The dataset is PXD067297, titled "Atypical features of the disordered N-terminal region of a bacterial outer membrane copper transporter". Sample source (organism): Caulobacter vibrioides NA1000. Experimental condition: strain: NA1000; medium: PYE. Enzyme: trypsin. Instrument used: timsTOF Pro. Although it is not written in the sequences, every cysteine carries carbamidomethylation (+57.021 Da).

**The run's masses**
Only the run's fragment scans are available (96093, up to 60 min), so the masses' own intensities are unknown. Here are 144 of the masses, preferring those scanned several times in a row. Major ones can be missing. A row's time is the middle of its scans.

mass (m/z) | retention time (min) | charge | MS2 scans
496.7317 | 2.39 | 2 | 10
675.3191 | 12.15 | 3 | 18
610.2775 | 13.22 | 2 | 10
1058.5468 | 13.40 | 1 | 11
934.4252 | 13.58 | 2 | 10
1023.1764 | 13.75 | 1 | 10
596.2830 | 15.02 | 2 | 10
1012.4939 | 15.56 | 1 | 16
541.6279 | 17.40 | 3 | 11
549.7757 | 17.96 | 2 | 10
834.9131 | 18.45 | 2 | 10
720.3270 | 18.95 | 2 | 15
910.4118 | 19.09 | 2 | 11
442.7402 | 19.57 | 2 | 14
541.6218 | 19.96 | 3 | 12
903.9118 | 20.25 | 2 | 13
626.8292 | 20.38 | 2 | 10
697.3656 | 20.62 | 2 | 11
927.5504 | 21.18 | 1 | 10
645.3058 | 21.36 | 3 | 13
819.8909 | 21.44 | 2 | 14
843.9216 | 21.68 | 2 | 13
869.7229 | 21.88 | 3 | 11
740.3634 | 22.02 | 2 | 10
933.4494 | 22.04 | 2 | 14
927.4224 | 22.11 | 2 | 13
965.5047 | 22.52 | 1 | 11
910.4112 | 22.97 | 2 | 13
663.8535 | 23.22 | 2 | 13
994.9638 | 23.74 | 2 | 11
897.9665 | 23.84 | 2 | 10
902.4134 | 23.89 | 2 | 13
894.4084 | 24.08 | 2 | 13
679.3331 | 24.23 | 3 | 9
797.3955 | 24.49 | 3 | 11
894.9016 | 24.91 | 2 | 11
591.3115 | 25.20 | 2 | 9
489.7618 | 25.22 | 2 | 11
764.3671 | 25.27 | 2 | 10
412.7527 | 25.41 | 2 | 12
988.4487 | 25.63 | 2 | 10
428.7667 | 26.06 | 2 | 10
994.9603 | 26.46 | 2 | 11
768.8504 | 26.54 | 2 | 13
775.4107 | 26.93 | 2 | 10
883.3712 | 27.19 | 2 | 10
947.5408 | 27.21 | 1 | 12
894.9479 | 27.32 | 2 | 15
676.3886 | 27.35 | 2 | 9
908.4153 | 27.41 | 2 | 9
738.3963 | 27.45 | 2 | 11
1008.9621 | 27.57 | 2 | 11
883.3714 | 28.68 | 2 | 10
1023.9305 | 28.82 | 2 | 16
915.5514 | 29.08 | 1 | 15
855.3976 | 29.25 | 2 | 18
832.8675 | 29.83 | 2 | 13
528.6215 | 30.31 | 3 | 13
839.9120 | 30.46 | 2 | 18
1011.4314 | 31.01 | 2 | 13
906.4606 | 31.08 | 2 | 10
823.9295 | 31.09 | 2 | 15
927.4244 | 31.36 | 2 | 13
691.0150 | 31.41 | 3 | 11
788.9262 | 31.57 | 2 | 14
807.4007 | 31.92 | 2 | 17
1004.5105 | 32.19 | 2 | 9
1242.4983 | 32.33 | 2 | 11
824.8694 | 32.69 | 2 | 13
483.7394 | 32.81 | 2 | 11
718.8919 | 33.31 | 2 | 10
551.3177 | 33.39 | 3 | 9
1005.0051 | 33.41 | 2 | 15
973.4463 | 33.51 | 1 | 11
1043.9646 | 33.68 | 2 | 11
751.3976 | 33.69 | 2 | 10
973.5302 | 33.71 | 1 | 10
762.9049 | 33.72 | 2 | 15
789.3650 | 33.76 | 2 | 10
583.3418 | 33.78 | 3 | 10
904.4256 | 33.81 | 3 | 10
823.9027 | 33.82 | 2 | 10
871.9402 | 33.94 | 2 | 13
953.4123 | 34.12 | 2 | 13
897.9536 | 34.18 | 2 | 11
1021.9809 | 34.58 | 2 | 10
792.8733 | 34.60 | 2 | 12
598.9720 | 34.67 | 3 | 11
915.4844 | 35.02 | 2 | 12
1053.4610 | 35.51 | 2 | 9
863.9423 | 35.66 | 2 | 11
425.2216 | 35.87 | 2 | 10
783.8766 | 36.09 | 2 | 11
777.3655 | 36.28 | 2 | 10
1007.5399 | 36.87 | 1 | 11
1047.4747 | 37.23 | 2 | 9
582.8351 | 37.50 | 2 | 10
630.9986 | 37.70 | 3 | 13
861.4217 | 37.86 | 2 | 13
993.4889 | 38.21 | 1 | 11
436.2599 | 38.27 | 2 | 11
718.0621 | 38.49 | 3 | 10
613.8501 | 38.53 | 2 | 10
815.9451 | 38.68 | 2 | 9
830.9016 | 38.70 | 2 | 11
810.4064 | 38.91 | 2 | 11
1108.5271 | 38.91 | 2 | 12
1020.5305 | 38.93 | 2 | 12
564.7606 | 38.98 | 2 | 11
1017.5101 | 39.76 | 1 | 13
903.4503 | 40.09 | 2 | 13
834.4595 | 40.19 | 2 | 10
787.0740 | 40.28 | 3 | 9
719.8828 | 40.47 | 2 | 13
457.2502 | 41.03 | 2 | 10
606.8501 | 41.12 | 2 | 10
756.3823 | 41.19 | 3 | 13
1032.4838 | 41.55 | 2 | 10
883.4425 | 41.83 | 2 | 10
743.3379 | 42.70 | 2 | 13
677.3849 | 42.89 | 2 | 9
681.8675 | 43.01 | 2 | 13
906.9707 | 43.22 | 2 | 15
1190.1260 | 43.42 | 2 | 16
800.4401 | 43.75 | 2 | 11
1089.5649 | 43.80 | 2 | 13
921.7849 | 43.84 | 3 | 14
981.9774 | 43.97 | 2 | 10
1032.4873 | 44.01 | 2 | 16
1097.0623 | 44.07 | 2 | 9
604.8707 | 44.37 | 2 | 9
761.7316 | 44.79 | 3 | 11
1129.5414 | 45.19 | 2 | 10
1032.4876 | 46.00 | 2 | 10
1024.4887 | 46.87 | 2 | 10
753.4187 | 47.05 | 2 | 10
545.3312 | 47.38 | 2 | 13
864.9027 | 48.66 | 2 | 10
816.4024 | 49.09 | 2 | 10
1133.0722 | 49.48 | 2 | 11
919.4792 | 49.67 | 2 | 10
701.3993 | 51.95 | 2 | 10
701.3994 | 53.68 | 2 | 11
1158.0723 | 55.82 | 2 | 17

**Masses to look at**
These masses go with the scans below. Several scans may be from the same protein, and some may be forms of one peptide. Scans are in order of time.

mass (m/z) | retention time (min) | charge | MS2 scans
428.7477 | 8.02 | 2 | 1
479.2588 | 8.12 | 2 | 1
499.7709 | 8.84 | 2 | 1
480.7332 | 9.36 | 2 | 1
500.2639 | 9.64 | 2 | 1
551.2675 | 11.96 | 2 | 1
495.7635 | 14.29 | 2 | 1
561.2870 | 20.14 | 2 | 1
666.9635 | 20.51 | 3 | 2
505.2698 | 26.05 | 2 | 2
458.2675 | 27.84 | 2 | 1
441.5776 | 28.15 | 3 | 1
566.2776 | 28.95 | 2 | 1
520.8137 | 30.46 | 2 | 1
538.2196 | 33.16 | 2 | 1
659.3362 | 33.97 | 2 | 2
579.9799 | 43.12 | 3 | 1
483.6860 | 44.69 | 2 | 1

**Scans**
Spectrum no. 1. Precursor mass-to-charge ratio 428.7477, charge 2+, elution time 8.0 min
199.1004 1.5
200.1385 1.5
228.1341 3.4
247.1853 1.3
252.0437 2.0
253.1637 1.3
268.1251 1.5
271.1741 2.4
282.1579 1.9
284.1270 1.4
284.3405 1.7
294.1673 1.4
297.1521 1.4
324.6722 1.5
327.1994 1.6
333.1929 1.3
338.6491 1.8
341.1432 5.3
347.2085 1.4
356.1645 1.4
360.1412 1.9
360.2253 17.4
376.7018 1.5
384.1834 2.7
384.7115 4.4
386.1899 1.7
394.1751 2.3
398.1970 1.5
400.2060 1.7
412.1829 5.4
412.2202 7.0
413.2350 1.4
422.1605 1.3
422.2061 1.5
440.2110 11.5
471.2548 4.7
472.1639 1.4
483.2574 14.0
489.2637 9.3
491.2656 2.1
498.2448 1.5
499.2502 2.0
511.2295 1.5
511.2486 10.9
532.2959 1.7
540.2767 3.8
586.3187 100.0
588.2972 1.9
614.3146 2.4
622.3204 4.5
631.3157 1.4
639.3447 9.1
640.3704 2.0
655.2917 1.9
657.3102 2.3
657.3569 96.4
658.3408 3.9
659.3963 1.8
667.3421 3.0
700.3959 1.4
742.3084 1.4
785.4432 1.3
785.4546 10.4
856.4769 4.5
Possible sequences:
- AKAPEGGVK	confident, 99%
Source protein: Acetylornithine deacetylase (CCNA_03746, A0A0H3CFT4)
Labelled peaks:
199.1004 1.5 <?>
200.1385 1.5 <b2>
228.1341 3.4 <?>
247.1853 1.3 <?>
252.0437 2.0 <?>
253.1637 1.3 <b3-H2O>
268.1251 1.5 <?>
271.1741 2.4 <b3>
282.1579 1.9 <?>
284.1270 1.4 <?>
284.3405 1.7 <?>
294.1673 1.4 <?>
297.1521 1.4 <b7-H2O++>
324.6722 1.5 <?>
327.1994 1.6 <?>
333.1929 1.3 <?>
338.6491 1.8 <?>
341.1432 5.3 <internal-PEGG>
347.2085 1.4 <?>
356.1645 1.4 <?>
360.1412 1.9 <?>
360.2253 17.4 <y4>
376.7018 1.5 <?>
384.1834 2.7 <?>
384.7115 4.4 <y8-NH3++>
386.1899 1.7 <?>
394.1751 2.3 <?>
398.1970 1.5 <?>
400.2060 1.7 <?>
412.1829 5.4 <?>
412.2202 7.0 <?>
413.2350 1.4 <?>
422.1605 1.3 <?>
422.2061 1.5 <?>
440.2110 11.5 <internal-PEGGV>
471.2548 4.7 <y5-H2O>
472.1639 1.4 <?>
483.2574 14.0 <?>
489.2637 9.3 <y5>
491.2656 2.1 <?>
498.2448 1.5 <?>
499.2502 2.0 <?>
511.2295 1.5 <?>
511.2486 10.9 <?>
532.2959 1.7 <?>
540.2767 3.8 <?>
586.3187 100.0 <y6>
588.2972 1.9 <?>
614.3146 2.4 <?>
622.3204 4.5 <?>
631.3157 1.4 <?>
639.3447 9.1 <y7-H2O>
640.3704 2.0 <?>
655.2917 1.9 <?>
657.3102 2.3 <?>
657.3569 96.4 <y7>
658.3408 3.9 <?>
659.3963 1.8 <?>
667.3421 3.0 <?>
700.3959 1.4 <?>
742.3084 1.4 <?>
785.4432 1.3 <?>
785.4546 10.4 <y8>
856.4769 4.5 <?>

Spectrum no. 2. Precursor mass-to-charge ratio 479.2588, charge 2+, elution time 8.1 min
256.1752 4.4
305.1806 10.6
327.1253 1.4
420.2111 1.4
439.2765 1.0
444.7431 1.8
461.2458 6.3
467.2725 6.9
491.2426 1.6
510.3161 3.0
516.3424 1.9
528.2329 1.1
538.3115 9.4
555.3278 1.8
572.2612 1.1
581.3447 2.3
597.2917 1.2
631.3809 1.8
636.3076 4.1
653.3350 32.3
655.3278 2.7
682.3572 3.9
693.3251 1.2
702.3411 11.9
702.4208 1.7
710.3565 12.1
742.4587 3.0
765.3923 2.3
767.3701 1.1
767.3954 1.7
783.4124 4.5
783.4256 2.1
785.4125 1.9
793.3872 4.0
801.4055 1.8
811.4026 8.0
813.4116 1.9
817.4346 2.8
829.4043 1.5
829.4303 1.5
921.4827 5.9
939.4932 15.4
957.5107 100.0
Possible sequences:
- RVPNADGTK	confident, 99%
Source protein: Acetylornithine deacetylase (CCNA_03746, A0A0H3CFT4)
Labelled peaks:
256.1752 4.4 <b2>
305.1806 10.6 <y3>
327.1253 1.4 <?>
420.2111 1.4 <y4>
439.2765 1.0 <a4>
444.7431 1.8 <?>
461.2458 6.3 <?>
467.2725 6.9 <b4>
491.2426 1.6 <y5>
510.3161 3.0 <a5>
516.3424 1.9 <?>
528.2329 1.1 <?>
538.3115 9.4 <b5>
555.3278 1.8 <?>
572.2612 1.1 <?>
581.3447 2.3 <?>
597.2917 1.2 <?>
631.3809 1.8 <?>
636.3076 4.1 <b6-NH3>
653.3350 32.3 <b6>
655.3278 2.7 <?>
682.3572 3.9 <a7>
693.3251 1.2 <b7-NH3>
702.3411 11.9 <y7>
702.4208 1.7 <?>
710.3565 12.1 <b7>
742.4587 3.0 <?>
765.3923 2.3 <?>
767.3701 1.1 <?>
767.3954 1.7 <?>
783.4124 4.5 <a8>
783.4256 2.1 <?>
785.4125 1.9 <?>
793.3872 4.0 <b8-H2O>
801.4055 1.8 <y8>
811.4026 8.0 <b8>
813.4116 1.9 <?>
817.4346 2.8 <?>
829.4043 1.5 <?>
829.4303 1.5 <?>
921.4827 5.9 <?>
939.4932 15.4 <?>
957.5107 100.0 <precursor>

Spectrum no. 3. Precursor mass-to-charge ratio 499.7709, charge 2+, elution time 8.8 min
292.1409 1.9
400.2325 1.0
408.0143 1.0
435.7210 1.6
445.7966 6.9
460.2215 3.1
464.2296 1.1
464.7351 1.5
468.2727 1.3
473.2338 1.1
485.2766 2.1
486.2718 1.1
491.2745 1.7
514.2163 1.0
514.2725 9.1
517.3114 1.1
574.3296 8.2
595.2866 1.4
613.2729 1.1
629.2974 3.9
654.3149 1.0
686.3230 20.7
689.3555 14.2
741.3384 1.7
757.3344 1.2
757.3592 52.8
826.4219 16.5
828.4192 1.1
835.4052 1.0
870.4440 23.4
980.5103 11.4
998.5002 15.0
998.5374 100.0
Possible sequences:
- KLAGDNGPAR	confident, 99%
Source protein: Acetylornithine deacetylase (CCNA_03746, A0A0H3CFT4)
Labelled peaks:
292.1409 1.9 <?>
400.2325 1.0 <y4>
408.0143 1.0 <?>
435.7210 1.6 <y9++>
445.7966 6.9 <?>
460.2215 3.1 <?>
464.2296 1.1 <?>
464.7351 1.5 <?>
468.2727 1.3 <?>
473.2338 1.1 <?>
485.2766 2.1 <b5>
486.2718 1.1 <?>
491.2745 1.7 <?>
514.2163 1.0 <?>
514.2725 9.1 <y5>
517.3114 1.1 <?>
574.3296 8.2 <?>
595.2866 1.4 <?>
613.2729 1.1 <?>
629.2974 3.9 <y6>
654.3149 1.0 <?>
686.3230 20.7 <y7>
689.3555 14.2 <?>
741.3384 1.7 <?>
757.3344 1.2 <?>
757.3592 52.8 <y8>
826.4219 16.5 <?>
828.4192 1.1 <?>
835.4052 1.0 <?>
870.4440 23.4 <y9>
980.5103 11.4 <?>
998.5002 15.0 <?>
998.5374 100.0 <precursor>

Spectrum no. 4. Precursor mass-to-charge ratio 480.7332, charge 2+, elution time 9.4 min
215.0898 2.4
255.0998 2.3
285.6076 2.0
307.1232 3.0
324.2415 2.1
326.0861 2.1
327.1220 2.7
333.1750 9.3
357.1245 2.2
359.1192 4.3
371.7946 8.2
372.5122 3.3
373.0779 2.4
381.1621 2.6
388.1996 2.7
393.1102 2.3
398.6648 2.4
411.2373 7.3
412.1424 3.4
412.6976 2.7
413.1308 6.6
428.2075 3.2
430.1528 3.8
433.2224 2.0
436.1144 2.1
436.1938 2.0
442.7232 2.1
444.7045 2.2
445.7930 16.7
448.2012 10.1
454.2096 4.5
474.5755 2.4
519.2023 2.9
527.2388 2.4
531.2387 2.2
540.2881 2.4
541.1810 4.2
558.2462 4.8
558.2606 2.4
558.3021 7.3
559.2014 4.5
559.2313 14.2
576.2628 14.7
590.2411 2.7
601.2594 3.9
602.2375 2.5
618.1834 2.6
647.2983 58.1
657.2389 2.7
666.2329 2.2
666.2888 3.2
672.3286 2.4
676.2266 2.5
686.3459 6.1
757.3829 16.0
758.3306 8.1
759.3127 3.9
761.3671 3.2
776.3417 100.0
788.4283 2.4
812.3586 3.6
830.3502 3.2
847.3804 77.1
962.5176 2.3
Possible sequences:
- LAEAQDDAK	confident, 99%
Source protein: Threonylcarbamoyl-AMP synthase (CCNA_03501, A0A0H3CDG1)
Labelled peaks:
215.0898 2.4 <?>
255.0998 2.3 <?>
285.6076 2.0 <?>
307.1232 3.0 <?>
324.2415 2.1 <?>
326.0861 2.1 <?>
327.1220 2.7 <?>
333.1750 9.3 <y3>
357.1245 2.2 <?>
359.1192 4.3 <internal-QDD>
371.7946 8.2 <?>
372.5122 3.3 <?>
373.0779 2.4 <?>
381.1621 2.6 <?>
388.1996 2.7 <?>
393.1102 2.3 <?>
398.6648 2.4 <?>
411.2373 7.3 <?>
412.1424 3.4 <?>
412.6976 2.7 <?>
413.1308 6.6 <?>
428.2075 3.2 <?>
430.1528 3.8 <internal-AQDD>
433.2224 2.0 <?>
436.1144 2.1 <?>
436.1938 2.0 <?>
442.7232 2.1 <?>
444.7045 2.2 <?>
445.7930 16.7 <?>
448.2012 10.1 <y4>
454.2096 4.5 <?>
474.5755 2.4 <?>
519.2023 2.9 <?>
527.2388 2.4 <?>
531.2387 2.2 <?>
540.2881 2.4 <?>
541.1810 4.2 <?>
558.2462 4.8 <y5-H2O>
558.2606 2.4 <?>
558.3021 7.3 <?>
559.2014 4.5 <?>
559.2313 14.2 <y5-NH3>
576.2628 14.7 <y5>
590.2411 2.7 <?>
601.2594 3.9 <?>
602.2375 2.5 <?>
618.1834 2.6 <?>
647.2983 58.1 <y6>
657.2389 2.7 <?>
666.2329 2.2 <?>
666.2888 3.2 <?>
672.3286 2.4 <?>
676.2266 2.5 <?>
686.3459 6.1 <?>
757.3829 16.0 <?>
758.3306 8.1 <y7-H2O>
759.3127 3.9 <y7-NH3>
761.3671 3.2 <?>
776.3417 100.0 <y7>
788.4283 2.4 <?>
812.3586 3.6 <?>
830.3502 3.2 <y8-NH3>
847.3804 77.1 <y8>
962.5176 2.3 <?>

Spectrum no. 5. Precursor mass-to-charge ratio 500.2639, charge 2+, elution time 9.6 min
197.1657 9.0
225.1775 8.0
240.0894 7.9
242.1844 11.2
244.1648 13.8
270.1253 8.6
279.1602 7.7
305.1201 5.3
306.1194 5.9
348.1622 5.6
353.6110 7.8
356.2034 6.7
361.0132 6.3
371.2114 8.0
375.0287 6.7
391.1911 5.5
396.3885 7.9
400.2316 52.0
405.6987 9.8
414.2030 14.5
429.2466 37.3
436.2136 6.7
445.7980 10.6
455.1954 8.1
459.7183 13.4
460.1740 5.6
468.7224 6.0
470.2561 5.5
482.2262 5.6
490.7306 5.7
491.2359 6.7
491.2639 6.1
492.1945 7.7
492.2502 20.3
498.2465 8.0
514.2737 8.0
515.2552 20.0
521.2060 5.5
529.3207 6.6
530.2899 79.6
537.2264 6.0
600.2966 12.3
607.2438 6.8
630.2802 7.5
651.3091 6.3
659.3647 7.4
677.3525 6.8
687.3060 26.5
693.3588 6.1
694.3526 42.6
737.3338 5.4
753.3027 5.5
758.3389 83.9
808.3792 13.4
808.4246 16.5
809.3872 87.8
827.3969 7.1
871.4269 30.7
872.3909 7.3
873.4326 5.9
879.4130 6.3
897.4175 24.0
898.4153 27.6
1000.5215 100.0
Against scan 3, this peptide measures about 0.99 Da heavier. The peaks in common include scan 3's y4. Shifted by that mass: scan 3's y5 to 515.2552, y6 to 630.2802, y7 to 687.3060, y8 to 758.3389, y9 to 871.4269.
Possible sequences:
- KLAGDN(deam)GPAR	confident, 99%
Source protein: Acetylornithine deacetylase (CCNA_03746, A0A0H3CFT4)
Labelled peaks:
197.1657 9.0 <?>
225.1775 8.0 <?>
240.0894 7.9 <?>
242.1844 11.2 <b2>
244.1648 13.8 <?>
270.1253 8.6 <?>
279.1602 7.7 <?>
305.1201 5.3 <?>
306.1194 5.9 <?>
348.1622 5.6 <?>
353.6110 7.8 <?>
356.2034 6.7 <?>
361.0132 6.3 <?>
371.2114 8.0 <?>
375.0287 6.7 <?>
391.1911 5.5 <?>
396.3885 7.9 <?>
400.2316 52.0 <y4>
405.6987 9.8 <?>
414.2030 14.5 <?>
429.2466 37.3 <?>
436.2136 6.7 <y9++>
445.7980 10.6 <?>
455.1954 8.1 <?>
459.7183 13.4 <?>
460.1740 5.6 <?>
468.7224 6.0 <?>
470.2561 5.5 <?>
482.2262 5.6 <?>
490.7306 5.7 <?>
491.2359 6.7 <?>
491.2639 6.1 <precursor-H2O++>
492.1945 7.7 <?>
492.2502 20.3 <?>
498.2465 8.0 <?>
514.2737 8.0 <?>
515.2552 20.0 <y5>
521.2060 5.5 <?>
529.3207 6.6 <?>
530.2899 79.6 <?>
537.2264 6.0 <?>
600.2966 12.3 <b6>
607.2438 6.8 <?>
630.2802 7.5 <y6>
651.3091 6.3 <?>
659.3647 7.4 <?>
677.3525 6.8 <?>
687.3060 26.5 <y7>
693.3588 6.1 <?>
694.3526 42.6 <?>
737.3338 5.4 <b8-NH3>
753.3027 5.5 <?>
758.3389 83.9 <y8>
808.3792 13.4 <b9-NH3>
808.4246 16.5 <?>
809.3872 87.8 <?>
827.3969 7.1 <?>
871.4269 30.7 <y9>
872.3909 7.3 <?>
873.4326 5.9 <?>
879.4130 6.3 <?>
897.4175 24.0 <?>
898.4153 27.6 <?>
1000.5215 100.0 <?>

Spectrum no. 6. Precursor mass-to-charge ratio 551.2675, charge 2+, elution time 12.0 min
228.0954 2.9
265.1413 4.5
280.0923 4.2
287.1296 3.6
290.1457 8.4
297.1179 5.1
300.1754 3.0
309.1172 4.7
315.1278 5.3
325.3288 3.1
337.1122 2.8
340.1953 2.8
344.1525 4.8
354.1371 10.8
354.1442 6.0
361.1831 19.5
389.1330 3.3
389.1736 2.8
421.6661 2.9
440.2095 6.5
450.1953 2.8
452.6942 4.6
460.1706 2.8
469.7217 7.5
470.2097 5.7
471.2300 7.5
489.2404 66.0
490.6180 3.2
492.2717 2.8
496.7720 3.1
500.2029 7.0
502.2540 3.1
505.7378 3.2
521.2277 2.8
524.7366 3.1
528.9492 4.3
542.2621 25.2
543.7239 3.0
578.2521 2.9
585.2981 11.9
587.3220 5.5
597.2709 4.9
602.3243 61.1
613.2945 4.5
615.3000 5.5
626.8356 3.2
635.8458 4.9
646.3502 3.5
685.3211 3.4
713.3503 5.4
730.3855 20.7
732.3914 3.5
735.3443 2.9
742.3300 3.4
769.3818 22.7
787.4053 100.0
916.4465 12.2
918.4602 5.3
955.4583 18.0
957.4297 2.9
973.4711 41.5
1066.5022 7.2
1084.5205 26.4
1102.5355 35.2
Possible sequences:
- GAGEGQLQADR	confident, 99%
Source protein: Threonylcarbamoyl-AMP synthase (CCNA_03501, A0A0H3CDG1)
Labelled peaks:
228.0954 2.9 <?>
265.1413 4.5 <?>
280.0923 4.2 <?>
287.1296 3.6 <?>
290.1457 8.4 <y2>
297.1179 5.1 <b4-H2O>
300.1754 3.0 <?>
309.1172 4.7 <?>
315.1278 5.3 <b4>
325.3288 3.1 <?>
337.1122 2.8 <?>
340.1953 2.8 <?>
344.1525 4.8 <y3-NH3>
354.1371 10.8 <?>
354.1442 6.0 <b5-H2O>
361.1831 19.5 <y3>
389.1330 3.3 <?>
389.1736 2.8 <?>
421.6661 2.9 <?>
440.2095 6.5 <?>
450.1953 2.8 <?>
452.6942 4.6 <?>
460.1706 2.8 <?>
469.7217 7.5 <?>
470.2097 5.7 <?>
471.2300 7.5 <y4-H2O>
489.2404 66.0 <y4>
490.6180 3.2 <?>
492.2717 2.8 <?>
496.7720 3.1 <?>
500.2029 7.0 <?>
502.2540 3.1 <?>
505.7378 3.2 <?>
521.2277 2.8 <?>
524.7366 3.1 <?>
528.9492 4.3 <?>
542.2621 25.2 <precursor-H2O++>
543.7239 3.0 <?>
578.2521 2.9 <?>
585.2981 11.9 <y5-NH3>
587.3220 5.5 <?>
597.2709 4.9 <?>
602.3243 61.1 <y5>
613.2945 4.5 <b7>
615.3000 5.5 <?>
626.8356 3.2 <?>
635.8458 4.9 <?>
646.3502 3.5 <?>
685.3211 3.4 <?>
713.3503 5.4 <y6-NH3>
730.3855 20.7 <y6>
732.3914 3.5 <?>
735.3443 2.9 <?>
742.3300 3.4 <?>
769.3818 22.7 <?>
787.4053 100.0 <y7>
916.4465 12.2 <y8>
918.4602 5.3 <?>
955.4583 18.0 <y9-H2O>
957.4297 2.9 <?>
973.4711 41.5 <y9>
1066.5022 7.2 <?>
1084.5205 26.4 <?>
1102.5355 35.2 <?>

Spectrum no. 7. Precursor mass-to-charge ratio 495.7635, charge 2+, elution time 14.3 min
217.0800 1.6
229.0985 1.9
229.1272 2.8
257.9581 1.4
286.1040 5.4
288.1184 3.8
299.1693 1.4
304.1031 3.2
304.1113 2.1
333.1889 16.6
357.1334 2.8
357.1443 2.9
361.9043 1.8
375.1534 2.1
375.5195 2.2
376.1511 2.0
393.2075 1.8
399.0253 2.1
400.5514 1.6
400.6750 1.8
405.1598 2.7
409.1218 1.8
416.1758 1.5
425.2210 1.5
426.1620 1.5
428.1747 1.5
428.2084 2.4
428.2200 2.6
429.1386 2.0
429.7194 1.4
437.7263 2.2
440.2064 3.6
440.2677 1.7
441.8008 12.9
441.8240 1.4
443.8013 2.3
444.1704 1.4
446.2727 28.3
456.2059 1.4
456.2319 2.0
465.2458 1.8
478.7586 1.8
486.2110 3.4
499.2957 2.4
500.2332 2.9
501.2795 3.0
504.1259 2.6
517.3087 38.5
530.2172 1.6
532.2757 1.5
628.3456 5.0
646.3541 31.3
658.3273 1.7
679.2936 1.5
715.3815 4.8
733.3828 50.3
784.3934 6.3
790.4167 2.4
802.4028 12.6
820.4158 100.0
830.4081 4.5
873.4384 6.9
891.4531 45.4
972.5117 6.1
Possible sequences:
- VASSEALSAR	confident, 99%
Source protein: Acetylornithine deacetylase (CCNA_03746, A0A0H3CFT4)
Labelled peaks:
217.0800 1.6 <internal-SE>
229.0985 1.9 <?>
229.1272 2.8 <y2-NH3>
257.9581 1.4 <?>
286.1040 5.4 <internal-SSE-H2O>
288.1184 3.8 <internal-SEA>
299.1693 1.4 <?>
304.1031 3.2 <?>
304.1113 2.1 <internal-SSE>
333.1889 16.6 <y3>
357.1334 2.8 <?>
357.1443 2.9 <?>
361.9043 1.8 <?>
375.1534 2.1 <internal-ASSE>
375.5195 2.2 <?>
376.1511 2.0 <?>
393.2075 1.8 <?>
399.0253 2.1 <?>
400.5514 1.6 <?>
400.6750 1.8 <?>
405.1598 2.7 <?>
409.1218 1.8 <?>
416.1758 1.5 <?>
425.2210 1.5 <?>
426.1620 1.5 <?>
428.1747 1.5 <?>
428.2084 2.4 <?>
428.2200 2.6 <?>
429.1386 2.0 <?>
429.7194 1.4 <?>
437.7263 2.2 <?>
440.2064 3.6 <?>
440.2677 1.7 <?>
441.8008 12.9 <?>
441.8240 1.4 <?>
443.8013 2.3 <?>
444.1704 1.4 <?>
446.2727 28.3 <y4>
456.2059 1.4 <b5-H2O>
456.2319 2.0 <?>
465.2458 1.8 <?>
478.7586 1.8 <?>
486.2110 3.4 <?>
499.2957 2.4 <y5-H2O>
500.2332 2.9 <?>
501.2795 3.0 <?>
504.1259 2.6 <?>
517.3087 38.5 <y5>
530.2172 1.6 <?>
532.2757 1.5 <?>
628.3456 5.0 <y6-H2O>
646.3541 31.3 <y6>
658.3273 1.7 <?>
679.2936 1.5 <?>
715.3815 4.8 <?>
733.3828 50.3 <y7>
784.3934 6.3 <?>
790.4167 2.4 <?>
802.4028 12.6 <y8-H2O>
820.4158 100.0 <y8>
830.4081 4.5 <?>
873.4384 6.9 <y9-H2O>
891.4531 45.4 <y9>
972.5117 6.1 <?>

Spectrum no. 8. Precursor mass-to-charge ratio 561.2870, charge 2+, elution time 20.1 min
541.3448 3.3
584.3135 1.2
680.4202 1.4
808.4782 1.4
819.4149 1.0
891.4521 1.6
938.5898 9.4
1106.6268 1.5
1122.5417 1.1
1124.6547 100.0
Possible sequences:
- MVASSEALSAR	possible, 60%
Source protein: Acetylornithine deacetylase (CCNA_03746, A0A0H3CFT4), if the peptide is right
Labelled peaks:
541.3448 3.3 <?>
584.3135 1.2 <?>
680.4202 1.4 <?>
808.4782 1.4 <?>
819.4149 1.0 <?>
891.4521 1.6 <y9>
938.5898 9.4 <?>
1106.6268 1.5 <?>
1122.5417 1.1 <?>
1124.6547 100.0 <?>

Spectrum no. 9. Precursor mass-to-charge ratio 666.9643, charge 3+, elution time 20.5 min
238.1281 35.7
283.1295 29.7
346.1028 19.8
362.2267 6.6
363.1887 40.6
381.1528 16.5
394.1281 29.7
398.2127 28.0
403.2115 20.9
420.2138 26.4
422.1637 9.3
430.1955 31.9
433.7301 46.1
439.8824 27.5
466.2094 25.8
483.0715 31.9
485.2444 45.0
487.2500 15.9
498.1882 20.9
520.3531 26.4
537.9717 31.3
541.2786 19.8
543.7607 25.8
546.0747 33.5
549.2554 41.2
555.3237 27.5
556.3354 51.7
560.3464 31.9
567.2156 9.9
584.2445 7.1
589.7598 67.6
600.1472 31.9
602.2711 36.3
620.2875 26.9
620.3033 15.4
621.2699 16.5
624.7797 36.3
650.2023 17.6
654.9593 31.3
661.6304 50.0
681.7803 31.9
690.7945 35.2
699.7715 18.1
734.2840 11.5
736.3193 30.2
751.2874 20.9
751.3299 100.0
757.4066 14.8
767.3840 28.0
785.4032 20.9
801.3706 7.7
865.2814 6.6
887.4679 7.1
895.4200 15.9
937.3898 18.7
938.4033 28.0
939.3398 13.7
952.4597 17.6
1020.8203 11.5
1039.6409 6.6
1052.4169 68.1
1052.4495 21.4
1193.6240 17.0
Possible sequences:
- SGRPSPTTYDDAMAETGDK	probable, 90%
Source protein: Threonylcarbamoyl-AMP synthase (CCNA_03501, A0A0H3CDG1)
Labelled peaks:
238.1281 35.7 <?>
283.1295 29.7 <?>
346.1028 19.8 <?>
362.2267 6.6 <?>
363.1887 40.6 <?>
381.1528 16.5 <?>
394.1281 29.7 <?>
398.2127 28.0 <b4>
403.2115 20.9 <?>
420.2138 26.4 <y4>
422.1637 9.3 <?>
430.1955 31.9 <?>
433.7301 46.1 <?>
439.8824 27.5 <?>
466.2094 25.8 <?>
483.0715 31.9 <?>
485.2444 45.0 <b5>
487.2500 15.9 <?>
498.1882 20.9 <?>
520.3531 26.4 <?>
537.9717 31.3 <?>
541.2786 19.8 <?>
543.7607 25.8 <?>
546.0747 33.5 <?>
549.2554 41.2 <y5>
555.3237 27.5 <?>
556.3354 51.7 <?>
560.3464 31.9 <?>
567.2156 9.9 <?>
584.2445 7.1 <?>
589.7598 67.6 <?>
600.1472 31.9 <?>
602.2711 36.3 <y6-H2O>
620.2875 26.9 <y6>
620.3033 15.4 <?>
621.2699 16.5 <?>
624.7797 36.3 <b12++>
650.2023 17.6 <?>
654.9593 31.3 <?>
661.6304 50.0 <?>
681.7803 31.9 <b13-NH3++>
690.7945 35.2 <?>
699.7715 18.1 <?>
734.2840 11.5 <?>
736.3193 30.2 <?>
751.2874 20.9 <?>
751.3299 100.0 <y7>
757.4066 14.8 <?>
767.3840 28.0 <?>
785.4032 20.9 <?>
801.3706 7.7 <?>
865.2814 6.6 <?>
887.4679 7.1 <?>
895.4200 15.9 <?>
937.3898 18.7 <y9>
938.4033 28.0 <?>
939.3398 13.7 <?>
952.4597 17.6 <?>
1020.8203 11.5 <?>
1039.6409 6.6 <?>
1052.4169 68.1 <y10>
1052.4495 21.4 <?>
1193.6240 17.0 <?>

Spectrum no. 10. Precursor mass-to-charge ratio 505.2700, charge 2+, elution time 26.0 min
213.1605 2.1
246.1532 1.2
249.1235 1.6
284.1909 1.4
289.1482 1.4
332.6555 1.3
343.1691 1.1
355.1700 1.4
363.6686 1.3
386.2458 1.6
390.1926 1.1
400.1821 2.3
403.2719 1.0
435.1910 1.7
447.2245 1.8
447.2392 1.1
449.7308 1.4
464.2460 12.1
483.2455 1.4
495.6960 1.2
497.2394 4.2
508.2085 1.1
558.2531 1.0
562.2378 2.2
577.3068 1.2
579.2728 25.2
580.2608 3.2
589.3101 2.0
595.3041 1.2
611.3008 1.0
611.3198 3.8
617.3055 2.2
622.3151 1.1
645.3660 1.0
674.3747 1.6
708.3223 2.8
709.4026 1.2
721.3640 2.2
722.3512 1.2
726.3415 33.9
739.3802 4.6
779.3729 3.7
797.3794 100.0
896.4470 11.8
Possible sequences:
- LVAFDTTSR	confident, 99%
Source protein: Acetylornithine deacetylase (CCNA_03746, A0A0H3CFT4)
Labelled peaks:
213.1605 2.1 <b2>
246.1532 1.2 <?>
249.1235 1.6 <?>
284.1909 1.4 <?>
289.1482 1.4 <?>
332.6555 1.3 <?>
343.1691 1.1 <?>
355.1700 1.4 <?>
363.6686 1.3 <?>
386.2458 1.6 <?>
390.1926 1.1 <?>
400.1821 2.3 <?>
403.2719 1.0 <?>
435.1910 1.7 <?>
447.2245 1.8 <y4-NH3>
447.2392 1.1 <?>
449.7308 1.4 <?>
464.2460 12.1 <y4>
483.2455 1.4 <?>
495.6960 1.2 <?>
497.2394 4.2 <?>
508.2085 1.1 <?>
558.2531 1.0 <?>
562.2378 2.2 <?>
577.3068 1.2 <?>
579.2728 25.2 <y5>
580.2608 3.2 <?>
589.3101 2.0 <?>
595.3041 1.2 <?>
611.3008 1.0 <?>
611.3198 3.8 <?>
617.3055 2.2 <?>
622.3151 1.1 <?>
645.3660 1.0 <?>
674.3747 1.6 <?>
708.3223 2.8 <?>
709.4026 1.2 <?>
721.3640 2.2 <?>
722.3512 1.2 <?>
726.3415 33.9 <y6>
739.3802 4.6 <?>
779.3729 3.7 <y7-H2O>
797.3794 100.0 <y7>
896.4470 11.8 <y8>

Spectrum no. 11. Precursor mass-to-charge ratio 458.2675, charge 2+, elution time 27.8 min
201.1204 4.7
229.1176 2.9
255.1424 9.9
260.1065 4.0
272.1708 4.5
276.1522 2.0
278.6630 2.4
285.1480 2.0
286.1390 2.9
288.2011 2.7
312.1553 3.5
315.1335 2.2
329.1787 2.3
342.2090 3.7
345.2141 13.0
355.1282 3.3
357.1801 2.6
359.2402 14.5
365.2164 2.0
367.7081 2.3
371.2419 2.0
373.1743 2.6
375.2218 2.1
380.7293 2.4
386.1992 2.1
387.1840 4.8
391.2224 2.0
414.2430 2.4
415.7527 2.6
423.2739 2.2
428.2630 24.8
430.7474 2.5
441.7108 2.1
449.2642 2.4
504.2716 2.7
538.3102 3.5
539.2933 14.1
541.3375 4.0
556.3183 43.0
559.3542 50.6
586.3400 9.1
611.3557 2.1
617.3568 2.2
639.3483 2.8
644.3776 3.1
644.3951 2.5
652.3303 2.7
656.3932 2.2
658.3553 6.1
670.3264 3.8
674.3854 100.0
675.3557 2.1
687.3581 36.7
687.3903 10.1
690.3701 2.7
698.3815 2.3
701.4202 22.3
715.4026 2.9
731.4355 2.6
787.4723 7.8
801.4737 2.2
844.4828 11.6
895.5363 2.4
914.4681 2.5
Possible sequences:
- AGLDTVAIR	confident, 99%
Source protein: Threonylcarbamoyl-AMP synthase (CCNA_03501, A0A0H3CDG1)
Labelled peaks:
201.1204 4.7 <?>
229.1176 2.9 <?>
255.1424 9.9 <?>
260.1065 4.0 <?>
272.1708 4.5 <?>
276.1522 2.0 <?>
278.6630 2.4 <?>
285.1480 2.0 <?>
286.1390 2.9 <internal-GLD>
288.2011 2.7 <y2>
312.1553 3.5 <?>
315.1335 2.2 <?>
329.1787 2.3 <y6-NH3++>
342.2090 3.7 <y3-NH3>
345.2141 13.0 <?>
355.1282 3.3 <?>
357.1801 2.6 <b4>
359.2402 14.5 <y3>
365.2164 2.0 <?>
367.7081 2.3 <?>
371.2419 2.0 <?>
373.1743 2.6 <?>
375.2218 2.1 <?>
380.7293 2.4 <?>
386.1992 2.1 <?>
387.1840 4.8 <?>
391.2224 2.0 <?>
414.2430 2.4 <?>
415.7527 2.6 <?>
423.2739 2.2 <?>
428.2630 24.8 <?>
430.7474 2.5 <?>
441.7108 2.1 <?>
449.2642 2.4 <precursor-H2O++>
504.2716 2.7 <?>
538.3102 3.5 <?>
539.2933 14.1 <?>
541.3375 4.0 <y5-H2O>
556.3183 43.0 <?>
559.3542 50.6 <y5>
586.3400 9.1 <?>
611.3557 2.1 <?>
617.3568 2.2 <?>
639.3483 2.8 <?>
644.3776 3.1 <?>
644.3951 2.5 <?>
652.3303 2.7 <?>
656.3932 2.2 <?>
658.3553 6.1 <?>
670.3264 3.8 <?>
674.3854 100.0 <y6>
675.3557 2.1 <?>
687.3581 36.7 <?>
687.3903 10.1 <?>
690.3701 2.7 <?>
698.3815 2.3 <?>
701.4202 22.3 <?>
715.4026 2.9 <?>
731.4355 2.6 <?>
787.4723 7.8 <y7>
801.4737 2.2 <?>
844.4828 11.6 <y8>
895.5363 2.4 <?>
914.4681 2.5 <?>
Probable co-eluting peptide: DLMQGVPR, charge 2, m/z 458.24; its peaks: b2 229.1176, y2 272.1708, y3 371.2419, y4 428.2630, y5 556.3183, y6 687.3581

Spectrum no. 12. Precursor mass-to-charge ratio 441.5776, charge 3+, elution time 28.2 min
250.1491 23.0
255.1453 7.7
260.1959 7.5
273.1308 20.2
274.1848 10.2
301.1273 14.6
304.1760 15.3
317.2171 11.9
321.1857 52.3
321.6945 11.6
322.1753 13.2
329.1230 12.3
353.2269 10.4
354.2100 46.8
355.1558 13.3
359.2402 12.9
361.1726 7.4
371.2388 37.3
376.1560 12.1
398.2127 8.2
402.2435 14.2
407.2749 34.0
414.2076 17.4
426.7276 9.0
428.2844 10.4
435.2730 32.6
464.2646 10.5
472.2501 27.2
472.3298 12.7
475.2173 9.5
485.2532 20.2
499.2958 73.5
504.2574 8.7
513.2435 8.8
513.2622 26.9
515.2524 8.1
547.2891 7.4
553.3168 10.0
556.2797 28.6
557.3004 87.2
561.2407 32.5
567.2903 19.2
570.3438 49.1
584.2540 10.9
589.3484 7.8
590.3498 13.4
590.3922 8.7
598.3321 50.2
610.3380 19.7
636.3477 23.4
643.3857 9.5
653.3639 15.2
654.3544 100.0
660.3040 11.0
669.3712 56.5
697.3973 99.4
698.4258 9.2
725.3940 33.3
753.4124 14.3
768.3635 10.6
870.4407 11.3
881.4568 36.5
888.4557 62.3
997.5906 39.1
Possible sequences:
- LALHYAPDAPVR	confident, 99%
Source protein: Threonylcarbamoyl-AMP synthase (CCNA_03501, A0A0H3CDG1)
Labelled peaks:
250.1491 23.0 <?>
255.1453 7.7 <?>
260.1959 7.5 <?>
273.1308 20.2 <?>
274.1848 10.2 <y2>
301.1273 14.6 <internal-HY>
304.1760 15.3 <?>
317.2171 11.9 <?>
321.1857 52.3 <?>
321.6945 11.6 <?>
322.1753 13.2 <?>
329.1230 12.3 <?>
353.2269 10.4 <y3-H2O>
354.2100 46.8 <y3-NH3>
355.1558 13.3 <?>
359.2402 12.9 <?>
361.1726 7.4 <?>
371.2388 37.3 <y3>
376.1560 12.1 <?>
398.2127 8.2 <?>
402.2435 14.2 <?>
407.2749 34.0 <a4>
414.2076 17.4 <?>
426.7276 9.0 <?>
428.2844 10.4 <?>
435.2730 32.6 <b4>
464.2646 10.5 <?>
472.2501 27.2 <?>
472.3298 12.7 <?>
475.2173 9.5 <?>
485.2532 20.2 <internal-ALHY>
499.2958 73.5 <?>
504.2574 8.7 <y9-H2O++>
513.2435 8.8 <?>
513.2622 26.9 <y9++>
515.2524 8.1 <?>
547.2891 7.4 <?>
553.3168 10.0 <?>
556.2797 28.6 <?>
557.3004 87.2 <y5>
561.2407 32.5 <?>
567.2903 19.2 <?>
570.3438 49.1 <?>
584.2540 10.9 <?>
589.3484 7.8 <?>
590.3498 13.4 <?>
590.3922 8.7 <?>
598.3321 50.2 <b5>
610.3380 19.7 <?>
636.3477 23.4 <y6-H2O>
643.3857 9.5 <?>
653.3639 15.2 <?>
654.3544 100.0 <y6>
660.3040 11.0 <?>
669.3712 56.5 <b6>
697.3973 99.4 <?>
698.4258 9.2 <?>
725.3940 33.3 <y7>
753.4124 14.3 <?>
768.3635 10.6 <?>
870.4407 11.3 <y8-H2O>
881.4568 36.5 <b8>
888.4557 62.3 <y8>
997.5906 39.1 <?>

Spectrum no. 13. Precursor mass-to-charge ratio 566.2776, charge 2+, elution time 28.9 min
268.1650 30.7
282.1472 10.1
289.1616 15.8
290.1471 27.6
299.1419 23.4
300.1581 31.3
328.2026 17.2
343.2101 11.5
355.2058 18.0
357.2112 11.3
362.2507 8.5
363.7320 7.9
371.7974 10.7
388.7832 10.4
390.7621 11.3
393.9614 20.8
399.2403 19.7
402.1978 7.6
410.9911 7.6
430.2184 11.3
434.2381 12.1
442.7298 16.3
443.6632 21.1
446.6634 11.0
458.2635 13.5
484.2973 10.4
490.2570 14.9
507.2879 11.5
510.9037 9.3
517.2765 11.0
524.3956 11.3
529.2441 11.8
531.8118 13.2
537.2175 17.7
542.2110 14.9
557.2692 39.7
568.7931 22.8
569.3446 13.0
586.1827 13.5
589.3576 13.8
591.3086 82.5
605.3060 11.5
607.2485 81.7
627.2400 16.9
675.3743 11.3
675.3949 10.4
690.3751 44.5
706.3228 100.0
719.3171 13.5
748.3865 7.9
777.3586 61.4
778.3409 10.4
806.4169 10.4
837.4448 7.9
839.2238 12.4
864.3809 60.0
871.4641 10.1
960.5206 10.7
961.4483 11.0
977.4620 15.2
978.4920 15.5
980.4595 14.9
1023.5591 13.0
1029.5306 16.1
Possible sequences:
- GPLSAVAMDDR	confident, 99%
Source protein: Undecaprenyl-phosphomannose:protein mannosyltransferase (CCNA_00209, A0A0H3C413)
Labelled peaks:
268.1650 30.7 <b3>
282.1472 10.1 <?>
289.1616 15.8 <?>
290.1471 27.6 <y2>
299.1419 23.4 <?>
300.1581 31.3 <?>
328.2026 17.2 <?>
343.2101 11.5 <?>
355.2058 18.0 <?>
357.2112 11.3 <?>
362.2507 8.5 <?>
363.7320 7.9 <?>
371.7974 10.7 <?>
388.7832 10.4 <?>
390.7621 11.3 <?>
393.9614 20.8 <?>
399.2403 19.7 <?>
402.1978 7.6 <?>
410.9911 7.6 <?>
430.2184 11.3 <?>
434.2381 12.1 <?>
442.7298 16.3 <?>
443.6632 21.1 <?>
446.6634 11.0 <?>
458.2635 13.5 <?>
484.2973 10.4 <?>
490.2570 14.9 <?>
507.2879 11.5 <b6-H2O>
510.9037 9.3 <?>
517.2765 11.0 <?>
524.3956 11.3 <?>
529.2441 11.8 <y10-NH3++>
531.8118 13.2 <?>
537.2175 17.7 <?>
542.2110 14.9 <?>
557.2692 39.7 <precursor-H2O++>
568.7931 22.8 <?>
569.3446 13.0 <?>
586.1827 13.5 <?>
589.3576 13.8 <?>
591.3086 82.5 <?>
605.3060 11.5 <?>
607.2485 81.7 <y5>
627.2400 16.9 <?>
675.3743 11.3 <?>
675.3949 10.4 <?>
690.3751 44.5 <?>
706.3228 100.0 <y6>
719.3171 13.5 <?>
748.3865 7.9 <?>
777.3586 61.4 <y7>
778.3409 10.4 <?>
806.4169 10.4 <?>
837.4448 7.9 <?>
839.2238 12.4 <?>
864.3809 60.0 <y8>
871.4641 10.1 <?>
960.5206 10.7 <?>
961.4483 11.0 <?>
977.4620 15.2 <y9>
978.4920 15.5 <?>
980.4595 14.9 <?>
1023.5591 13.0 <?>
1029.5306 16.1 <?>

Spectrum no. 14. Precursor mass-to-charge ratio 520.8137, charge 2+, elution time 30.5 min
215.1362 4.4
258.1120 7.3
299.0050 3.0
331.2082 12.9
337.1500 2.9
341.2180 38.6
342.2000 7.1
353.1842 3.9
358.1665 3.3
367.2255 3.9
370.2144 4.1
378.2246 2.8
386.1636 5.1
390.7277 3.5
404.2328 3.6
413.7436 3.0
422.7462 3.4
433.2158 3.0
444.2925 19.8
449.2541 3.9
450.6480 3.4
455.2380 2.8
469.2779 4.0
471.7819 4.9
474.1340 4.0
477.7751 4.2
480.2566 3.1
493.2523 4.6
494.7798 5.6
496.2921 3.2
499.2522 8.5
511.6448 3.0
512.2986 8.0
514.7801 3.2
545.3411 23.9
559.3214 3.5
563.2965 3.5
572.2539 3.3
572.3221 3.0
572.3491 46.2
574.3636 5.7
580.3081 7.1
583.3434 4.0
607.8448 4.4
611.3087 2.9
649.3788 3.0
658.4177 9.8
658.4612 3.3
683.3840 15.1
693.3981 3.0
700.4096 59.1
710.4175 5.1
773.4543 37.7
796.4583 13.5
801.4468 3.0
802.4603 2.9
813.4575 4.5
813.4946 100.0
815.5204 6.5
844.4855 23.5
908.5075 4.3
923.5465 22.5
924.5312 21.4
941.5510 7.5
Possible sequences:
- VQLQQIVGR	confident, 99%
Source protein: Threonylcarbamoyl-AMP synthase (CCNA_03501, A0A0H3CDG1)
Labelled peaks:
215.1362 4.4 <?>
258.1120 7.3 <?>
299.0050 3.0 <?>
331.2082 12.9 <y3>
337.1500 2.9 <?>
341.2180 38.6 <b3>
342.2000 7.1 <?>
353.1842 3.9 <?>
358.1665 3.3 <?>
367.2255 3.9 <?>
370.2144 4.1 <?>
378.2246 2.8 <?>
386.1636 5.1 <?>
390.7277 3.5 <?>
404.2328 3.6 <?>
413.7436 3.0 <?>
422.7462 3.4 <?>
433.2158 3.0 <?>
444.2925 19.8 <y4>
449.2541 3.9 <?>
450.6480 3.4 <?>
455.2380 2.8 <?>
469.2779 4.0 <b4>
471.7819 4.9 <?>
474.1340 4.0 <?>
477.7751 4.2 <?>
480.2566 3.1 <?>
493.2523 4.6 <?>
494.7798 5.6 <?>
496.2921 3.2 <?>
499.2522 8.5 <?>
511.6448 3.0 <?>
512.2986 8.0 <precursor-NH3++>
514.7801 3.2 <?>
545.3411 23.9 <?>
559.3214 3.5 <?>
563.2965 3.5 <?>
572.2539 3.3 <?>
572.3221 3.0 <?>
572.3491 46.2 <y5>
574.3636 5.7 <?>
580.3081 7.1 <b5-NH3>
583.3434 4.0 <?>
607.8448 4.4 <?>
611.3087 2.9 <?>
649.3788 3.0 <?>
658.4177 9.8 <?>
658.4612 3.3 <?>
683.3840 15.1 <y6-NH3>
693.3981 3.0 <b6-NH3>
700.4096 59.1 <y6>
710.4175 5.1 <b6>
773.4543 37.7 <?>
796.4583 13.5 <?>
801.4468 3.0 <?>
802.4603 2.9 <?>
813.4575 4.5 <?>
813.4946 100.0 <y7>
815.5204 6.5 <?>
844.4855 23.5 <?>
908.5075 4.3 <?>
923.5465 22.5 <?>
924.5312 21.4 <y8-NH3>
941.5510 7.5 <y8>

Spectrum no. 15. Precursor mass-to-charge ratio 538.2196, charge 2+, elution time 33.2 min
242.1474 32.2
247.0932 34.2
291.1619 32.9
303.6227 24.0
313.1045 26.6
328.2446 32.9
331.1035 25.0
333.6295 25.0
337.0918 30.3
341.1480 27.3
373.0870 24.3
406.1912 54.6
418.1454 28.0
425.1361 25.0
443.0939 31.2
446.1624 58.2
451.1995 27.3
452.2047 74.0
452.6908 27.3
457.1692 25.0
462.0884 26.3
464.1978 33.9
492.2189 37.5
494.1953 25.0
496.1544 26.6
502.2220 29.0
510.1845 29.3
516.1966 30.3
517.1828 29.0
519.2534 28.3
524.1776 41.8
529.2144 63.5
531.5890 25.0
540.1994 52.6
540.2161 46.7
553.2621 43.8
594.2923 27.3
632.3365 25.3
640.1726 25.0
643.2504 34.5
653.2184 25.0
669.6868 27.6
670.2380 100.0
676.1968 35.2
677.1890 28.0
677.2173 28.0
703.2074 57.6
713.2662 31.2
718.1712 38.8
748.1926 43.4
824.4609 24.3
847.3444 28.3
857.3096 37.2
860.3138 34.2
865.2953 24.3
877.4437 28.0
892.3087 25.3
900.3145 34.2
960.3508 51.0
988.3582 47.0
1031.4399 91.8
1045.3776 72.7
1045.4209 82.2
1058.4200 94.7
Possible sequences: unassigned

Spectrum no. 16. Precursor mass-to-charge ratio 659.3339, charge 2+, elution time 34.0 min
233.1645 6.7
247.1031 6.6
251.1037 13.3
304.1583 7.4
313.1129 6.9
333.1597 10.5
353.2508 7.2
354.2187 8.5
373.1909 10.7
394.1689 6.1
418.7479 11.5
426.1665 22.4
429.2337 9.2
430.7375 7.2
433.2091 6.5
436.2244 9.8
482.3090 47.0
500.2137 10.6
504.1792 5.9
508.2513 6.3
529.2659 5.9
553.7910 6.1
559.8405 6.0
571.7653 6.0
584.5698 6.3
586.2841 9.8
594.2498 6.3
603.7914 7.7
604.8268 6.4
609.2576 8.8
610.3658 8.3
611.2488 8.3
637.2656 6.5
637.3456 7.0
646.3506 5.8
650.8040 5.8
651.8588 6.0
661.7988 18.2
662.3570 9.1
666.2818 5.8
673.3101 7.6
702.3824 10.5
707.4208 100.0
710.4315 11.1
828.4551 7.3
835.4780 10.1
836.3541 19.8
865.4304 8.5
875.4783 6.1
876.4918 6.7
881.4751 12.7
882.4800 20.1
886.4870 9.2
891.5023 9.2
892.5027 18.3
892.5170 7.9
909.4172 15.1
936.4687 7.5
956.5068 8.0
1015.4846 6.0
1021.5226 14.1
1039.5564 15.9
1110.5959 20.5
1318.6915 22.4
Possible sequences:
- DYFGQPGAPPLR	confident, 99%
Source protein: Undecaprenyl-phosphomannose:protein mannosyltransferase (CCNA_00209, A0A0H3C413)
Labelled peaks:
233.1645 6.7 <?>
247.1031 6.6 <?>
251.1037 13.3 <a2>
304.1583 7.4 <?>
313.1129 6.9 <?>
333.1597 10.5 <?>
353.2508 7.2 <?>
354.2187 8.5 <y7++>
373.1909 10.7 <?>
394.1689 6.1 <?>
418.7479 11.5 <?>
426.1665 22.4 <b3>
429.2337 9.2 <?>
430.7375 7.2 <?>
433.2091 6.5 <?>
436.2244 9.8 <?>
482.3090 47.0 <y4>
500.2137 10.6 <?>
504.1792 5.9 <?>
508.2513 6.3 <?>
529.2659 5.9 <?>
553.7910 6.1 <?>
559.8405 6.0 <?>
571.7653 6.0 <?>
584.5698 6.3 <?>
586.2841 9.8 <?>
594.2498 6.3 <?>
603.7914 7.7 <?>
604.8268 6.4 <?>
609.2576 8.8 <?>
610.3658 8.3 <y6>
611.2488 8.3 <b5>
637.2656 6.5 <?>
637.3456 7.0 <?>
646.3506 5.8 <?>
650.8040 5.8 <?>
651.8588 6.0 <?>
661.7988 18.2 <?>
662.3570 9.1 <?>
666.2818 5.8 <?>
673.3101 7.6 <?>
702.3824 10.5 <?>
707.4208 100.0 <y7>
710.4315 11.1 <?>
828.4551 7.3 <?>
835.4780 10.1 <y8>
836.3541 19.8 <b8>
865.4304 8.5 <?>
875.4783 6.1 <y9-NH3>
876.4918 6.7 <?>
881.4751 12.7 <?>
882.4800 20.1 <?>
886.4870 9.2 <?>
891.5023 9.2 <?>
892.5027 18.3 <y9>
892.5170 7.9 <?>
909.4172 15.1 <?>
936.4687 7.5 <?>
956.5068 8.0 <?>
1015.4846 6.0 <?>
1021.5226 14.1 <?>
1039.5564 15.9 <y10>
1110.5959 20.5 <?>
1318.6915 22.4 <?>

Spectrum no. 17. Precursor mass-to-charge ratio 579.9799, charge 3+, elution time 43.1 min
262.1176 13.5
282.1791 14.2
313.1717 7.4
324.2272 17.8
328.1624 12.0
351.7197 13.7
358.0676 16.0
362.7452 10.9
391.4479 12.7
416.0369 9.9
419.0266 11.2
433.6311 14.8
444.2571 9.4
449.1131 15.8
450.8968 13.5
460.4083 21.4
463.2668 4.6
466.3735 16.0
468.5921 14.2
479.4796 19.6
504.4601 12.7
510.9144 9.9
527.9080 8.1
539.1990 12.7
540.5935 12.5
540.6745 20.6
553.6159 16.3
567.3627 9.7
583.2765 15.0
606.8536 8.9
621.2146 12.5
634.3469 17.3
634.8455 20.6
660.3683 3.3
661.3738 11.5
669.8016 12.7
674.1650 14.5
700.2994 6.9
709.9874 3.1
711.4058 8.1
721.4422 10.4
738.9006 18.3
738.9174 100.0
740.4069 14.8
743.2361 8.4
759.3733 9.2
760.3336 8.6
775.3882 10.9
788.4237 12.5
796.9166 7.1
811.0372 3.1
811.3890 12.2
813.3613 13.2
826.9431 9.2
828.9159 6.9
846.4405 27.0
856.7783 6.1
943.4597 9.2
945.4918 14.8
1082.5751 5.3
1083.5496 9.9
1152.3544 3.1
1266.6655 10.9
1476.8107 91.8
Possible sequences:
- FNPLIAHVADLETAAR	probable, 90%
Source protein: Threonylcarbamoyl-AMP synthase (CCNA_03501, A0A0H3CDG1)
Labelled peaks:
262.1176 13.5 <b2>
282.1791 14.2 <?>
313.1717 7.4 <?>
324.2272 17.8 <internal-PLI>
328.1624 12.0 <?>
351.7197 13.7 <?>
358.0676 16.0 <?>
362.7452 10.9 <?>
391.4479 12.7 <?>
416.0369 9.9 <?>
419.0266 11.2 <?>
433.6311 14.8 <?>
444.2571 9.4 <?>
449.1131 15.8 <?>
450.8968 13.5 <?>
460.4083 21.4 <?>
463.2668 4.6 <?>
466.3735 16.0 <?>
468.5921 14.2 <?>
479.4796 19.6 <?>
504.4601 12.7 <?>
510.9144 9.9 <?>
527.9080 8.1 <?>
539.1990 12.7 <?>
540.5935 12.5 <?>
540.6745 20.6 <?>
553.6159 16.3 <?>
567.3627 9.7 <?>
583.2765 15.0 <?>
606.8536 8.9 <?>
621.2146 12.5 <?>
634.3469 17.3 <?>
634.8455 20.6 <?>
660.3683 3.3 <y6>
661.3738 11.5 <?>
669.8016 12.7 <?>
674.1650 14.5 <?>
700.2994 6.9 <?>
709.9874 3.1 <?>
711.4058 8.1 <?>
721.4422 10.4 <?>
738.9006 18.3 <?>
738.9174 100.0 <y14++>
740.4069 14.8 <?>
743.2361 8.4 <?>
759.3733 9.2 <?>
760.3336 8.6 <?>
775.3882 10.9 <y7>
788.4237 12.5 <?>
796.9166 7.1 <?>
811.0372 3.1 <?>
811.3890 12.2 <?>
813.3613 13.2 <?>
826.9431 9.2 <?>
828.9159 6.9 <?>
846.4405 27.0 <y8>
856.7783 6.1 <?>
943.4597 9.2 <?>
945.4918 14.8 <y9>
1082.5751 5.3 <y10>
1083.5496 9.9 <?>
1152.3544 3.1 <?>
1266.6655 10.9 <y12>
1476.8107 91.8 <y14>

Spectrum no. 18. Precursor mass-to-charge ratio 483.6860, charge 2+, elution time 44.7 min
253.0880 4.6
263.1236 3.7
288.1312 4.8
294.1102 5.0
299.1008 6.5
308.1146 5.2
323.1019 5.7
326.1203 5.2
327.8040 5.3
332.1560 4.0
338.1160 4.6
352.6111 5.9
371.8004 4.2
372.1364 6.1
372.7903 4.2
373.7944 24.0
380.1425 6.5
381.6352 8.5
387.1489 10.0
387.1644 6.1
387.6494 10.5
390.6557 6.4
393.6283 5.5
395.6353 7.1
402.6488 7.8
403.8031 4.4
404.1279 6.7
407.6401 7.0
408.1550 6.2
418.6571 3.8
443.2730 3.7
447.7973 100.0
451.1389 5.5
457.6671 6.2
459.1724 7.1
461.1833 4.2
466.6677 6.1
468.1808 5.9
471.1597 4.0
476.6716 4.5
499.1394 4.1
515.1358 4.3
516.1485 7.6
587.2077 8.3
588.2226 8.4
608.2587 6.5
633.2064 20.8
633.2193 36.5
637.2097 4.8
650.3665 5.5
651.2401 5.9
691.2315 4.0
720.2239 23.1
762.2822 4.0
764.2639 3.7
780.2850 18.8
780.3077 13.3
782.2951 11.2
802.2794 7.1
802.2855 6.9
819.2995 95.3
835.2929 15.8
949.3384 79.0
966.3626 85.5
Possible sequences: no reliable match

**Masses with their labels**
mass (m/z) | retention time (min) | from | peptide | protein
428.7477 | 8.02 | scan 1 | AKAPEGGVK | Acetylornithine deacetylase (A0A0H3CFT4)
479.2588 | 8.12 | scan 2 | RVPNADGTK | Acetylornithine deacetylase (A0A0H3CFT4)
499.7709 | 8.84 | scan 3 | KLAGDNGPAR | Acetylornithine deacetylase (A0A0H3CFT4)
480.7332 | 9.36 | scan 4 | LAEAQDDAK | Threonylcarbamoyl-AMP synthase (A0A0H3CDG1)
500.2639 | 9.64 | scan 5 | KLAGDN(deam)GPAR | Acetylornithine deacetylase (A0A0H3CFT4)
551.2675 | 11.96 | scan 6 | GAGEGQLQADR | Threonylcarbamoyl-AMP synthase (A0A0H3CDG1)
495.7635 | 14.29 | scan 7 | VASSEALSAR | Acetylornithine deacetylase (A0A0H3CFT4)
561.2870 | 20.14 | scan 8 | MVASSEALSAR (uncertain) | Acetylornithine deacetylase (A0A0H3CFT4), if the peptide is right
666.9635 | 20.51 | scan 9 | SGRPSPTTYDDAMAETGDK | Threonylcarbamoyl-AMP synthase (A0A0H3CDG1)
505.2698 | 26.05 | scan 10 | LVAFDTTSR | Acetylornithine deacetylase (A0A0H3CFT4)
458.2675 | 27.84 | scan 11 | AGLDTVAIR | Threonylcarbamoyl-AMP synthase (A0A0H3CDG1)
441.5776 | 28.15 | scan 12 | LALHYAPDAPVR | Threonylcarbamoyl-AMP synthase (A0A0H3CDG1)
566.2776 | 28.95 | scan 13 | GPLSAVAMDDR | Undecaprenyl-phosphomannose:protein mannosyltransferase (A0A0H3C413)
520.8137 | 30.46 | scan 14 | VQLQQIVGR | Threonylcarbamoyl-AMP synthase (A0A0H3CDG1)
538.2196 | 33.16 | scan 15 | not assigned | -
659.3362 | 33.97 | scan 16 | DYFGQPGAPPLR | Undecaprenyl-phosphomannose:protein mannosyltransferase (A0A0H3C413)
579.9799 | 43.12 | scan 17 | FNPLIAHVADLETAAR | Threonylcarbamoyl-AMP synthase (A0A0H3CDG1)
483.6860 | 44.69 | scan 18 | not assigned | -

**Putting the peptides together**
- Scans 1, 2, 3, 5, 7 and 10: 5 peptides of Acetylornithine deacetylase (CCNA_03746, A0A0H3CFT4). These scans cover residues 2-11, 19-27, 50-58, 293-301 and 325-334 of its 391 residues. Scan 8 may belong here too.
- Scans 4, 6, 9, 11, 12, 14 and 17: 7 peptides of Threonylcarbamoyl-AMP synthase (CCNA_03501, A0A0H3CDG1). These scans cover residues 9-19, 68-83, 121-129, 155-173, 210-227 and 233-244 of its 325 residues.
- Scans 13 and 16: 2 peptides of Undecaprenyl-phosphomannose:protein mannosyltransferase (CCNA_00209, A0A0H3C413). These scans cover residues 399-409 and 421-432 of its 524 residues.